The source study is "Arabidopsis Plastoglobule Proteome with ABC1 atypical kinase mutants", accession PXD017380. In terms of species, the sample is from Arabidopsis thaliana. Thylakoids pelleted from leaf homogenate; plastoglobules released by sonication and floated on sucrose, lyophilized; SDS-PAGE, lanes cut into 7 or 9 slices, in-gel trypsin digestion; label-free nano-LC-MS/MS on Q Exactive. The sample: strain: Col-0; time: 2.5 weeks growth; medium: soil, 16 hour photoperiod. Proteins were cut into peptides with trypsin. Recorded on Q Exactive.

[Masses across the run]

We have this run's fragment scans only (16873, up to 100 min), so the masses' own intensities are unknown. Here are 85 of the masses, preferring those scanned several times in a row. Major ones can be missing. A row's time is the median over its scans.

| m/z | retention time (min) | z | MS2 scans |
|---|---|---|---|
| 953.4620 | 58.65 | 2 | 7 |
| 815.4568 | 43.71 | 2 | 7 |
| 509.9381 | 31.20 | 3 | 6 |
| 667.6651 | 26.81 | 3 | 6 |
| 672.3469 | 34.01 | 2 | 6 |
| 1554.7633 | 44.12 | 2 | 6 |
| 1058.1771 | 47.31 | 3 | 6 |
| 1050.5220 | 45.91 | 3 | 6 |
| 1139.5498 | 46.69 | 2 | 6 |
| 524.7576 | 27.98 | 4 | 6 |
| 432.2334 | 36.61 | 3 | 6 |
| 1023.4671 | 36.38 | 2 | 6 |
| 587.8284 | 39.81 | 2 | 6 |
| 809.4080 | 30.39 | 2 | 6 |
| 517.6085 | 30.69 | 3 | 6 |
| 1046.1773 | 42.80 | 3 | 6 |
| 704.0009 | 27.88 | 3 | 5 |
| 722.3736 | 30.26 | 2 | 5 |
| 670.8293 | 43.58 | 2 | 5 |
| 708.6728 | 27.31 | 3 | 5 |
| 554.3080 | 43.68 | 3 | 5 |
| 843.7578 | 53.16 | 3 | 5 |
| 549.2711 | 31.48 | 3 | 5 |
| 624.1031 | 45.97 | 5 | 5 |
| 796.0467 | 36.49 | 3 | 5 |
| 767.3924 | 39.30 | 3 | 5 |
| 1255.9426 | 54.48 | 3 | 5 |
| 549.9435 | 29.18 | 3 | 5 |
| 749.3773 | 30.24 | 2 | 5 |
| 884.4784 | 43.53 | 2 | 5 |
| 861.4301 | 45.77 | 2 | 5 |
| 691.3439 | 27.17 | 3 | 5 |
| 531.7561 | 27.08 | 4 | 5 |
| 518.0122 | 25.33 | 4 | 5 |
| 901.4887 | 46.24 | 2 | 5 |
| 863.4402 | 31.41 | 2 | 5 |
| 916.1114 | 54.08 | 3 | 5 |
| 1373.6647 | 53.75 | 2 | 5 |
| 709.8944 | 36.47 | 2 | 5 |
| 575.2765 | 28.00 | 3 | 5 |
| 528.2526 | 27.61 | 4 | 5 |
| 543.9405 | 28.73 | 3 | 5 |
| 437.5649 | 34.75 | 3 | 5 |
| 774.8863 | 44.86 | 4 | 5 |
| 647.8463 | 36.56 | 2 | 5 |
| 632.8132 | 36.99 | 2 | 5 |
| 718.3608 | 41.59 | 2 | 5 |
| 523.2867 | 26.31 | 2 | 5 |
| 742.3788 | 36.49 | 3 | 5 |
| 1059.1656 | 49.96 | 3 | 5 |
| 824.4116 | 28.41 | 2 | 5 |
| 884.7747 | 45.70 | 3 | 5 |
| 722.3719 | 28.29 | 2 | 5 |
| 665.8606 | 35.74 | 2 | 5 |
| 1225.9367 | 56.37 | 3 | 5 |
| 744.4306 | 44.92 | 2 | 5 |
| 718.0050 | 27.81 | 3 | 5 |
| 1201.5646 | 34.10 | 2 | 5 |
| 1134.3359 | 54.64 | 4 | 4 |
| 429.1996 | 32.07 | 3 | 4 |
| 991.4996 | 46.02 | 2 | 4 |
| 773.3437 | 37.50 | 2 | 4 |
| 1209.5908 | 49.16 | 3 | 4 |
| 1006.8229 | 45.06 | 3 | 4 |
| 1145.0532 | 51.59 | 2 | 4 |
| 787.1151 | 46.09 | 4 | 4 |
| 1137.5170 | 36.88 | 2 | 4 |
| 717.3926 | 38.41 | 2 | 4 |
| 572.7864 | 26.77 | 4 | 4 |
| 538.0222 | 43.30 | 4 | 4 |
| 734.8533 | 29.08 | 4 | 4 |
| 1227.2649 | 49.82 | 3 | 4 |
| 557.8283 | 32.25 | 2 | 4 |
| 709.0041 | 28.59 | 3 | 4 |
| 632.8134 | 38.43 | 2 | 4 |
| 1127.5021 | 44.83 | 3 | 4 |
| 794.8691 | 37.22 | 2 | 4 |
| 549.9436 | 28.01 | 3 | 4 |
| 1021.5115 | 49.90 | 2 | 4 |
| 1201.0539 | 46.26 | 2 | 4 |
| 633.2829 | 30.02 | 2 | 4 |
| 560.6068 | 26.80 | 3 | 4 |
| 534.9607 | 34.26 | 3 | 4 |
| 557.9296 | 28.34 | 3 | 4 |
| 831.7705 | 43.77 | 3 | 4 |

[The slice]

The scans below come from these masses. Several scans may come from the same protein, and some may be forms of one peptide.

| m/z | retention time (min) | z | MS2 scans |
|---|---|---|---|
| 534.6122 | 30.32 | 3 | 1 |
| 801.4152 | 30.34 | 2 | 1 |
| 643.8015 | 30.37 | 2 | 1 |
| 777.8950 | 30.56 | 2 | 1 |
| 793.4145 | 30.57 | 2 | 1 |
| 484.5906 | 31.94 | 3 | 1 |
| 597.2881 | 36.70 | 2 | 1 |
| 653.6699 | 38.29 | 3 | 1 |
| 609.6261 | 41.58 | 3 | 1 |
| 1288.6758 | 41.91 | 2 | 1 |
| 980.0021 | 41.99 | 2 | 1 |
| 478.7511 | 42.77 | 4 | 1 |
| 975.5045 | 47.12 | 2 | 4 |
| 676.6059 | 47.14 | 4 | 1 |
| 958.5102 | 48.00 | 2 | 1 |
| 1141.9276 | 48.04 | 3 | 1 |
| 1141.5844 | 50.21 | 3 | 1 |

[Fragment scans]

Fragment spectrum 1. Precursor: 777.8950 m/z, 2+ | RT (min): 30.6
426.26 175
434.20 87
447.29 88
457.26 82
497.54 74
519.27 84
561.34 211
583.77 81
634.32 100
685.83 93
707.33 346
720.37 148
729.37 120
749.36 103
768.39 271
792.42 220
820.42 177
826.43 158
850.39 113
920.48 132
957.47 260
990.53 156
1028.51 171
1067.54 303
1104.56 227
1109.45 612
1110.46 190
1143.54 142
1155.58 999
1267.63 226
Ranked matches:
  LALNDAMTYDKATK: strong
Protein: Thylakoid lumenal 29 kDa protein, chloroplastic (TL29, P82281)
Interpreted peaks:
mz,ion
447.29,y(4)
826.43,y(7)
957.47,y(8)
1028.51,y(9)
1143.54,y(10)
685.83,y(12)++
729.37,b(7)

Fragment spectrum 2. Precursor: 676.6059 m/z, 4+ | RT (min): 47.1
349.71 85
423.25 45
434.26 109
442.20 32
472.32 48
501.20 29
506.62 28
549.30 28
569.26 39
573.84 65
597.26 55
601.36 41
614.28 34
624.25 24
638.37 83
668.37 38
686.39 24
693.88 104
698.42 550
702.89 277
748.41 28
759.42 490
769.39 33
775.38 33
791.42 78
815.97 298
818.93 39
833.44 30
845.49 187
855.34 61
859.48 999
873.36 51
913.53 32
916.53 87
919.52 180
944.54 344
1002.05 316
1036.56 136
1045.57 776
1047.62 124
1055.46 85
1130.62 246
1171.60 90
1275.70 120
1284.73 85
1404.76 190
Ranked matches:
  AENEGLSDGLSLIEEVKKEIDSISK: very strong
Protein: Thylakoid lumenal 29 kDa protein, chloroplastic (TL29, P82281)
Interpreted peaks:
mz,ion
434.26,y(4)
791.42,y(7)
919.52,y(8)
1047.62,y(9)
573.84,y(10)++
1275.70,y(11)
638.37,y(11)++
1404.76,y(12)
702.89,y(12)++
759.42,y(13)++
506.62,y(13)+++
815.97,y(14)++
859.48,y(15)++
944.54,y(17)++
1002.05,y(18)++
668.37,y(18)+++
1045.57,y(19)++
1130.62,y(21)++
501.20,b(5)
614.28,b(6)
873.36,b(9)
693.88,y(12)-H2O++
1036.56,y(19)-H2O++
597.26,b(6)-NH3
855.34,b(9)-H2O
1055.46,b(11)-H2O

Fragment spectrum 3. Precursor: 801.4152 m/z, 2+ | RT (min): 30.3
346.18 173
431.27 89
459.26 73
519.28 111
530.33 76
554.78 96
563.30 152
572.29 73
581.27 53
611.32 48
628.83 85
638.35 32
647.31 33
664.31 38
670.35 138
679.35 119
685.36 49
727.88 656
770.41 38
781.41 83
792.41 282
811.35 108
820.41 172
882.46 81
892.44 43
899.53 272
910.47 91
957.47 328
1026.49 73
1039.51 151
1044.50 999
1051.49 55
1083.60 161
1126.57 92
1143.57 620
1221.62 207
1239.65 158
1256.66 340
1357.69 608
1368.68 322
Ranked matches:
  FPTLVSHQESLESK: very strong
Protein: Large ribosomal subunit protein uL1z (RPL10AA, Q8VZB9) (or a close relative)
Interpreted peaks:
mz,ion
563.30,y(5)
820.41,y(7)
957.47,y(8)
1044.50,y(9)
1143.57,y(10)
572.29,y(10)++
1256.66,y(11)
628.83,y(11)++
1357.69,y(12)
679.35,y(12)++
727.88,y(13)++
346.18,b(3)
459.26,b(4)
910.47,b(8)
1039.51,b(9)
1126.57,b(10)
1239.65,b(11)
1368.68,b(12)
1026.49,y(9)-H2O
670.35,y(12)-H2O++
554.78,b(10)-H2O++
1221.62,b(11)-H2O
611.32,b(11)-H2O++
792.41,parent-H2O++

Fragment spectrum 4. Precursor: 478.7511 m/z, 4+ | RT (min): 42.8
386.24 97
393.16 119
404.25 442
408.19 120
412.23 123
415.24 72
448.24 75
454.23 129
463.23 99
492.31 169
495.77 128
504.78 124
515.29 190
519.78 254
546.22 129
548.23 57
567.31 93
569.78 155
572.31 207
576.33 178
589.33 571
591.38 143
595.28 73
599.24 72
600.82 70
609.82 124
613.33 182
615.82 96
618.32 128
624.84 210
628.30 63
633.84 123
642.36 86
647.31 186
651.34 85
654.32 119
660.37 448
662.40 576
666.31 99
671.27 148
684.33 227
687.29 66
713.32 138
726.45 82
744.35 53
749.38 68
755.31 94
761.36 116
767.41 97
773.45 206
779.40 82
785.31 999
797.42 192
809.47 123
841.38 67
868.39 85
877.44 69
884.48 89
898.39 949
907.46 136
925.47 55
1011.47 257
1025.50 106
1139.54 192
Ranked matches:
  GGPISYADIIQLAGQSAVK + an aluminium ion in place of three protons (+23.958 Da) (site open): weak
Protein: Thylakoid lumenal 29 kDa protein, chloroplastic (TL29, P82281), if the peptide is right
Interpreted peaks:
mz,ion
404.25,y(4)
589.33,y(6)
660.37,y(7)
773.45,y(8)
633.84,y(12)++
785.31,b(8)
898.39,b(9)
1011.47,b(10)
1139.54,b(11)
386.24,y(4)-H2O
515.29,y(5)-NH3
572.31,y(6)-NH3
642.36,y(7)-H2O
884.48,y(9)-NH3
624.84,y(12)-H2O++
628.30,b(7)-H2O
671.27,internal PISYAD[Cation:Al]

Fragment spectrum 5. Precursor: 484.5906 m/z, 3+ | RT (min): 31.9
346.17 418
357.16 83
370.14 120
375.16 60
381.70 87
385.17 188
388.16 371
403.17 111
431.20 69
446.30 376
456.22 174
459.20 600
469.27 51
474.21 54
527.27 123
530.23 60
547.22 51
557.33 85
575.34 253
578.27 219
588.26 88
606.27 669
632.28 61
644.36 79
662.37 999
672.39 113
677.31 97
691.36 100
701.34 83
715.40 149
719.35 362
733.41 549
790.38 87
Ranked matches:
  SYHAFLASESVIK: very strong
Protein: Large ribosomal subunit protein uL1y (RPL10AB, P59230)
Interpreted peaks:
mz,ion
446.30,y(4)
575.34,y(5)
662.37,y(6)
733.41,y(7)
388.16,b(3)
459.20,b(4)
606.27,b(5)
719.35,b(6)
790.38,b(7)
557.33,y(5)-H2O
644.36,y(6)-H2O
715.40,y(7)-H2O
588.26,b(5)-H2O
701.34,b(6)-H2O
578.27,a(5)
691.36,a(6)

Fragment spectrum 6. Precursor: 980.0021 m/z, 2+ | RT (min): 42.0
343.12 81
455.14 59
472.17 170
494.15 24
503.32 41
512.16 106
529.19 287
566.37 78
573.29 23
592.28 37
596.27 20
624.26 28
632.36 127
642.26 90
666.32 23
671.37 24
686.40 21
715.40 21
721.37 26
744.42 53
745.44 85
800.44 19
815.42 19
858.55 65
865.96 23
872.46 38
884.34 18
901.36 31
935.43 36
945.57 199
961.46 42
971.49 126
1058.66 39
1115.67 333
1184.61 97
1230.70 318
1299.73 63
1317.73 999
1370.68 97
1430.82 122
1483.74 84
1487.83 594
Ranked matches:
  [Formyl]-AENEGLSDGLSLIEEVKK: strong
Protein: Thylakoid lumenal 29 kDa protein, chloroplastic (TL29, P82281)
Interpreted peaks:
mz,ion
503.32,y(4)
632.36,y(5)
745.44,y(6)
945.57,y(8)
1058.66,y(9)
1115.67,y(10)
1230.70,y(11)
1317.73,y(12)
1430.82,y(13)
1487.83,y(14)
744.42,y(14)++
865.96,y(16)++
343.12,b(3)
472.17,b(4)
529.19,b(5)
642.26,b(6)
901.36,b(9)
1299.73,y(12)-H2O
800.44,y(15)-NH3++
455.14,b(4)-NH3
512.16,b(5)-NH3
624.26,b(6)-H2O
884.34,b(9)-NH3
971.49,parent-NH3++

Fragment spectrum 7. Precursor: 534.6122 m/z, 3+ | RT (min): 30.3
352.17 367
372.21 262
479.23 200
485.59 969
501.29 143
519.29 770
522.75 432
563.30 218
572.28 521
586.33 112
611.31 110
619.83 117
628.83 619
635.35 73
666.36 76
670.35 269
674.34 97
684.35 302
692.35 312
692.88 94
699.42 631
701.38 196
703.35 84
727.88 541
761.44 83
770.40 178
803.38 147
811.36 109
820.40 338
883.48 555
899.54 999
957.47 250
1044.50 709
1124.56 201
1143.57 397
The same neutral mass as scan 3, at another charge and at about the same time. Shared peaks include scan 3's y(5), y(7), y(8), y(9), y(10), y(10)++, y(11)++ and y(13)++.
Ranked matches:
  FPTLVSHQESLESK: very strong
Protein: Large ribosomal subunit protein uL1z (RPL10AA, Q8VZB9) (or a close relative)
Interpreted peaks:
mz,ion
563.30,y(5)
692.35,y(6)
820.40,y(7)
957.47,y(8)
479.23,y(8)++
1044.50,y(9)
522.75,y(9)++
1143.57,y(10)
572.28,y(10)++
628.83,y(11)++
727.88,y(13)++
485.59,y(13)+++
674.34,y(6)-H2O
803.38,y(7)-NH3
619.83,y(11)-H2O++
670.35,y(12)-H2O++
611.31,b(11)-H2O++
635.35,internal PTLVSH

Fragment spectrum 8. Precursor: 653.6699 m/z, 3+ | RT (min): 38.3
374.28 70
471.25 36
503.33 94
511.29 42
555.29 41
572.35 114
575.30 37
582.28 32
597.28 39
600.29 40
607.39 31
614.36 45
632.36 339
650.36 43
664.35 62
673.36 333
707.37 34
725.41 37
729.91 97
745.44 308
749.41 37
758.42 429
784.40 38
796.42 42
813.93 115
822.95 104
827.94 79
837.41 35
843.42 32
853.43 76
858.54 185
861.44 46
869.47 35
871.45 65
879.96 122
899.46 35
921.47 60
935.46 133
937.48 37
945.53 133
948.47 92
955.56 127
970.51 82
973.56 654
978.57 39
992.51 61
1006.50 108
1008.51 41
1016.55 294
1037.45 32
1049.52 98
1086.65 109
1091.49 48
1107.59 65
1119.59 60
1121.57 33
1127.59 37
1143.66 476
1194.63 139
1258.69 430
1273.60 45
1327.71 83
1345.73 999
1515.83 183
Compared with scan 2, this peptide measures about 744.41 Da lighter. Moved by the same mass, divided by the ion's charge: that scan's y(17)++ to 572.35 (y(10)++ here), y(19)++ to 673.36 (y(12)++ here), y(21)++ to 758.42 (y(14)++ here).
Ranked matches:
  AENEGLSDGLS[Formyl]LIEEVKK: strong
Protein: Thylakoid lumenal 29 kDa protein, chloroplastic (TL29, P82281)
Interpreted peaks:
mz,ion
374.28,y(3)
632.36,y(5)
745.44,y(6)
858.54,y(7)
973.56,y(8)
1086.65,y(9)
1143.66,y(10)
572.35,y(10)++
1258.69,y(11)
1345.73,y(12)
673.36,y(12)++
729.91,y(13)++
1515.83,y(14)
758.42,y(14)++
822.95,y(15)++
879.96,y(16)++
614.36,y(5)-H2O
955.56,y(8)-H2O
1327.71,y(12)-H2O
664.35,y(12)-H2O++
749.41,y(14)-H2O++
813.93,y(15)-H2O++
871.45,y(16)-NH3++
471.25,internal S[Formyl]LIE

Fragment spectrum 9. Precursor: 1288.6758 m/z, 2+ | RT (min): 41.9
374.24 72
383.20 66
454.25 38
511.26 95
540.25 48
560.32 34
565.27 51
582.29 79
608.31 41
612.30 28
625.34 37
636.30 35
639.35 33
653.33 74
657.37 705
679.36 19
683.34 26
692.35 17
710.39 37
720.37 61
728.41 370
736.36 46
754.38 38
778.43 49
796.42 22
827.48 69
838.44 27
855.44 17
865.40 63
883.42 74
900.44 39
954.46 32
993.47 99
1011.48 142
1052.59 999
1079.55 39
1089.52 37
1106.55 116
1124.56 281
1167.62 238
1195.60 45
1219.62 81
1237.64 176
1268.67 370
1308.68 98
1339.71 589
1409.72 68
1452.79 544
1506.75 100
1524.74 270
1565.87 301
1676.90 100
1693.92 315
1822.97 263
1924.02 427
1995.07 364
Ranked matches:
  LGPDQAATEQLLATDPQVAPWVQK: very strong
Protein: Thylakoid lumenal 29 kDa protein, chloroplastic (TL29, P82281)
Interpreted peaks:
mz,ion
374.24,y(3)
560.32,y(4)
657.37,y(5)
728.41,y(6)
827.48,y(7)
1052.59,y(9)
1167.62,y(10)
1268.67,y(11)
1339.71,y(12)
1452.79,y(13)
1565.87,y(14)
1693.92,y(15)
1822.97,y(16)
1924.02,y(17)
1995.07,y(18)
511.26,b(5)
582.29,b(6)
653.33,b(7)
754.38,b(8)
883.42,b(9)
1011.48,b(10)
1124.56,b(11)
1237.64,b(12)
1308.68,b(13)
1409.72,b(14)
1676.90,y(15)-NH3
565.27,b(6)-NH3
636.30,b(7)-NH3
736.36,b(8)-H2O
993.47,b(10)-H2O
1106.55,b(11)-H2O
1219.62,b(12)-H2O
1506.75,b(15)-H2O
625.34,a(7)
454.25,internal VAPW
679.36,internal PQVAPW

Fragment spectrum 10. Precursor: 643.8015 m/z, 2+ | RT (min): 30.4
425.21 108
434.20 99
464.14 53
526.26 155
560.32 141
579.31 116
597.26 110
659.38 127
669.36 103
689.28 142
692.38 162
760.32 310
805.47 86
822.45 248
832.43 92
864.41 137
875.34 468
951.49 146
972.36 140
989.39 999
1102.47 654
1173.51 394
Compared with scan 1, the neutral mass is about 268.19 Da lighter. Moved by the same mass: scan 1's y(8) to 689.28 (y(5) here), y(9) to 760.32 (y(6) here), y(10) to 875.34 (y(7) here).
Ranked matches:
  LALNDAM[Dioxidation]TYDK: strong
Protein: Thylakoid lumenal 29 kDa protein, chloroplastic (TL29, P82281)
Interpreted peaks:
mz,ion
425.21,y(3)
526.26,y(4)
689.28,y(5)
760.32,y(6)
875.34,y(7)
989.39,y(8)
1102.47,y(9)
1173.51,y(10)
972.36,y(8)-NH3
464.14,internal NDAM[Dioxidation]

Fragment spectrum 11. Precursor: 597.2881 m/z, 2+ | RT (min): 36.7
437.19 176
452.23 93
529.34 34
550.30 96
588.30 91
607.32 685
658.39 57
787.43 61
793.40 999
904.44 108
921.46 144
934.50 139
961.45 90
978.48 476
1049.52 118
Ranked matches:
  GSAGQWGLFDR: very strong
Protein: Thylakoid lumenal 29 kDa protein, chloroplastic (TL29, P82281)
Interpreted peaks:
mz,ion
550.30,y(4)
607.32,y(5)
793.40,y(6)
921.46,y(7)
978.48,y(8)
1049.52,y(9)
904.44,b(9)
452.23,y(7)-H2O++
961.45,y(8)-NH3

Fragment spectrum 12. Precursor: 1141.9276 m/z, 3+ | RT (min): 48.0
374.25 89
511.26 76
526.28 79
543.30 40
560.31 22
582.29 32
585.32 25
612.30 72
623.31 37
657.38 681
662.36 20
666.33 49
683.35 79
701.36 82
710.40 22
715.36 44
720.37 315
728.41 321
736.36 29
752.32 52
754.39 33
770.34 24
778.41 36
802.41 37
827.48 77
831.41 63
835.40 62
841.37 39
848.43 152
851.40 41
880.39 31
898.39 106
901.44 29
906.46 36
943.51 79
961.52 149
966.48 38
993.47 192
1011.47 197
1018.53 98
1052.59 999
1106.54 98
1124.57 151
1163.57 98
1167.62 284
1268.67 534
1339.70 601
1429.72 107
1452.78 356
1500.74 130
Against scan 9, the neutral mass is about 847.42 Da heavier. Shared peaks include that scan's y(5), y(6), y(7), y(9), y(10), y(11), y(12) and y(13). Shifted by that mass: scan 9's b(6) to 1429.72 (b(14) here), b(7) to 1500.74 (b(15) here).
Ranked matches:
  QLAVMSAFLGPDQAATEQLLATDPQVAPWVQK: very strong
Protein: Thylakoid lumenal 29 kDa protein, chloroplastic (TL29, P82281)
Interpreted peaks:
mz,ion
560.31,y(4)
657.38,y(5)
728.41,y(6)
827.48,y(7)
1052.59,y(9)
1167.62,y(10)
1268.67,y(11)
1339.70,y(12)
1452.78,y(13)
543.30,b(5)
701.36,b(7)
848.43,b(8)
961.52,b(9)
1018.53,b(10)
1429.72,b(14)
1500.74,b(15)
683.35,b(7)-H2O
831.41,b(8)-NH3
943.51,b(9)-H2O
511.26,internal PWVQ

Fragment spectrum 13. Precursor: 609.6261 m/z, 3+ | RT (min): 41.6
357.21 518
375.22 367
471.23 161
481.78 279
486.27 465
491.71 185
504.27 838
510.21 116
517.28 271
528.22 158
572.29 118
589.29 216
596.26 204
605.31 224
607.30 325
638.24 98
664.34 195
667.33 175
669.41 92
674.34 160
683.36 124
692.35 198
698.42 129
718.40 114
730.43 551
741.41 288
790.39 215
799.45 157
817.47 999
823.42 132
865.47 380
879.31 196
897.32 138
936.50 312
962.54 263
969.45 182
Ranked matches:
  AENEGLSDGLSLIEEVK, carrying an aluminium ion in place of three protons (+23.958 Da) at an undetermined site: weak
Protein: Thylakoid lumenal 29 kDa protein, chloroplastic (TL29, P82281), if the peptide is right
Interpreted peaks:
mz,ion
504.27,y(4)
730.43,y(6)
817.47,y(7)
607.30,y(11)++
692.35,y(13)++
897.32,b(9)
357.21,y(3)-H2O
799.45,y(7)-H2O
596.26,b(6)-H2O
879.31,b(9)-H2O

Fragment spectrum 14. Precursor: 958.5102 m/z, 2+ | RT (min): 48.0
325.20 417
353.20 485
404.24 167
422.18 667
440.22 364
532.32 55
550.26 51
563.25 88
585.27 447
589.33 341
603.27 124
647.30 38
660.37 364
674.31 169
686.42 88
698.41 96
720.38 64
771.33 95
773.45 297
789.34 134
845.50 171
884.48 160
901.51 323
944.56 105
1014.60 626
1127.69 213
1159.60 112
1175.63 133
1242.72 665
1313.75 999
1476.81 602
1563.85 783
Ranked matches:
  [Formyl]-GGPISYADIIQLAGQSAVK: strong
Protein: Thylakoid lumenal 29 kDa protein, chloroplastic (TL29, P82281)
Interpreted peaks:
mz,ion
404.24,y(4)
532.32,y(5)
589.33,y(6)
660.37,y(7)
773.45,y(8)
901.51,y(9)
1014.60,y(10)
1127.69,y(11)
1242.72,y(12)
1313.75,y(13)
1476.81,y(14)
1563.85,y(15)
440.22,b(5)
603.27,b(6)
674.31,b(7)
789.34,b(8)
884.48,y(9)-NH3
585.27,b(6)-H2O
771.33,b(8)-H2O

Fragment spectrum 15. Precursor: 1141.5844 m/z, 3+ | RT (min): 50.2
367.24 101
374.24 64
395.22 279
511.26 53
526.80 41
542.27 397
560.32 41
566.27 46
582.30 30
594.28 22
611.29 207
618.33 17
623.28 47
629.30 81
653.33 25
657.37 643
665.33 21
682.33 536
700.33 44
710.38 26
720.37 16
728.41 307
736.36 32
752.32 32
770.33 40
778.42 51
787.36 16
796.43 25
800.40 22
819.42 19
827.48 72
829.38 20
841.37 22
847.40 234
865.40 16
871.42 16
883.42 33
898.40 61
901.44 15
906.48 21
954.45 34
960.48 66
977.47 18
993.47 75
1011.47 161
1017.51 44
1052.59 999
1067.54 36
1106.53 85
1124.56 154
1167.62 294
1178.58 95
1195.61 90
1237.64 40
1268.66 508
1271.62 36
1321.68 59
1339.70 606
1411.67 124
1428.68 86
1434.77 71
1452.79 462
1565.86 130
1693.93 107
Against scan 12, this peptide measures about 1.03 Da lighter. Shared peaks include that scan's y(5), y(6), y(7), y(9), y(10), y(11), y(12) and y(13). Shifted by that mass: scan 12's b(5) to 542.27, b(7) to 700.33, b(8) to 847.40, b(9) to 960.48, b(10) to 1017.51.
Ranked matches:
  [Gln->pyro-Glu]-QLAVM[Oxidation]SAFLGPDQAATEQLLATDPQVAPWVQK: very strong
Protein: Thylakoid lumenal 29 kDa protein, chloroplastic (TL29, P82281)
Interpreted peaks:
mz,ion
374.24,y(3)
560.32,y(4)
657.37,y(5)
728.41,y(6)
827.48,y(7)
1052.59,y(9)
526.80,y(9)++
1167.62,y(10)
1268.66,y(11)
1339.70,y(12)
1452.79,y(13)
1565.86,y(14)
1693.93,y(15)
542.27,b(5)
629.30,b(6)
700.33,b(7)
847.40,b(8)
960.48,b(9)
1017.51,b(10)
1428.68,b(14)
1321.68,y(12)-H2O
1434.77,y(13)-H2O
611.29,b(6)-H2O
682.33,b(7)-H2O
1411.67,b(14)-NH3

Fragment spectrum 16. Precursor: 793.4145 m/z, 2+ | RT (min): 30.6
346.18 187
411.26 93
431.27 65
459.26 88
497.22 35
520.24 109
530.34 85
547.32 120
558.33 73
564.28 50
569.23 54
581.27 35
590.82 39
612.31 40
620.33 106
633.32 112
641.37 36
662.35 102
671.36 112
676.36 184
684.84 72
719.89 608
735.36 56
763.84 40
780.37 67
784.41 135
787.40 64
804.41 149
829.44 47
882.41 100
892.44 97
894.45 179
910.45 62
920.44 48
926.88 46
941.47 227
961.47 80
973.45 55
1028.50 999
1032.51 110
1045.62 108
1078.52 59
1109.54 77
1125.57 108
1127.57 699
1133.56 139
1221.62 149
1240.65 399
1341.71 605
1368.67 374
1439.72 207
Ranked matches:
  FPTLVSHQESLEAK: very strong
Protein: Large ribosomal subunit protein uL1y (RPL10AB, P59230)
Interpreted peaks:
mz,ion
547.32,y(5)
676.36,y(6)
804.41,y(7)
941.47,y(8)
1028.50,y(9)
1127.57,y(10)
564.28,y(10)++
1240.65,y(11)
1341.71,y(12)
671.36,y(12)++
719.89,y(13)++
346.18,b(3)
459.26,b(4)
558.33,b(5)
620.33,b(11)++
1368.67,b(12)
684.84,b(12)++
1439.72,b(13)
787.40,y(7)-NH3
612.31,y(11)-NH3++
662.35,y(12)-H2O++
1109.54,b(10)-NH3
1221.62,b(11)-H2O
530.34,a(5)
784.41,parent-H2O++

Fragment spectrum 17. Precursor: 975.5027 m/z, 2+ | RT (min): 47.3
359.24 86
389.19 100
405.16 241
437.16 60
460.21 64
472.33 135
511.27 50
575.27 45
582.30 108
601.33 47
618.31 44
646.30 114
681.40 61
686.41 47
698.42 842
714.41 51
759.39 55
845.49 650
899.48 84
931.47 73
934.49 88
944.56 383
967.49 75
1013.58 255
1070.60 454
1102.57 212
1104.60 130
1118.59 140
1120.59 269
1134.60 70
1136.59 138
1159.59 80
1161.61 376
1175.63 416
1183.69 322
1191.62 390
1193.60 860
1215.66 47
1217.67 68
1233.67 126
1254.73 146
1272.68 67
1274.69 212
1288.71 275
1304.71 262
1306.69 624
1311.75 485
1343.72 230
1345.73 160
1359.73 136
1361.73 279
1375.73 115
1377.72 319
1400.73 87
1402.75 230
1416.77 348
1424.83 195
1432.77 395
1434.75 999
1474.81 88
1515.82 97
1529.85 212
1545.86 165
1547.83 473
Ranked matches: unassigned

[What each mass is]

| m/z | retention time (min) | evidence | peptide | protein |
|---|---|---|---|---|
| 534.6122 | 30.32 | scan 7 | FPTLVSHQESLESK | RPL10AA (or a close relative) |
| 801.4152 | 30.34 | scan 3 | FPTLVSHQESLESK | RPL10AA (or a close relative) |
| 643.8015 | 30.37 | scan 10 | LALNDAM[Dioxidation]TYDK | TL29 |
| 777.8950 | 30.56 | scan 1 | LALNDAMTYDKATK | TL29 |
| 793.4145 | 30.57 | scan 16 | FPTLVSHQESLEAK | RPL10AB |
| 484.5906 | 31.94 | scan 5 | SYHAFLASESVIK | RPL10AB |
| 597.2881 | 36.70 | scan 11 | GSAGQWGLFDR | TL29 |
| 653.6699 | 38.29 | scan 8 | AENEGLSDGLS[Formyl]LIEEVKK | TL29 |
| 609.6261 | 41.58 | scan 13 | AENEGLSDGLSLIEEVK with an aluminium ion in place of three protons (+23.958 Da) (unlocalised) (only a guess) | TL29, if the peptide is right |
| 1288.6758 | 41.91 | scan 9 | LGPDQAATEQLLATDPQVAPWVQK | TL29 |
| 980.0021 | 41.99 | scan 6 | [Formyl]-AENEGLSDGLSLIEEVKK | TL29 |
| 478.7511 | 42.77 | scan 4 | GGPISYADIIQLAGQSAVK with an aluminium ion in place of three protons (+23.958 Da) (unlocalised) (only a guess) | TL29, if the peptide is right |
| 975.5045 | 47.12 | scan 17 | not assigned | - |
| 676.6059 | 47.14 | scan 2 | AENEGLSDGLSLIEEVKKEIDSISK | TL29 |
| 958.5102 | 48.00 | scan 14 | [Formyl]-GGPISYADIIQLAGQSAVK | TL29 |
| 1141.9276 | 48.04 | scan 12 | QLAVMSAFLGPDQAATEQLLATDPQVAPWVQK | TL29 |
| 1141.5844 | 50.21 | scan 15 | [Gln->pyro-Glu]-QLAVM[Oxidation]SAFLGPDQAATEQLLATDPQVAPWVQK | TL29 |

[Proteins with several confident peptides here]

- Scans 1, 2, 6, 8, 9, 10, 11, 12, 14 and 15: 8 peptides of Thylakoid lumenal 29 kDa protein, chloroplastic (TL29, P82281). These scans cover residues 119-132, 149-192, 218-228 and 268-299 of its 349 residues. Scans 4 and 13 may belong here too.
- Scans 5 and 16: 2 peptides of Large ribosomal subunit protein uL1y (RPL10AB, P59230). These scans cover residues 105-117 and 133-146 of its 216 residues.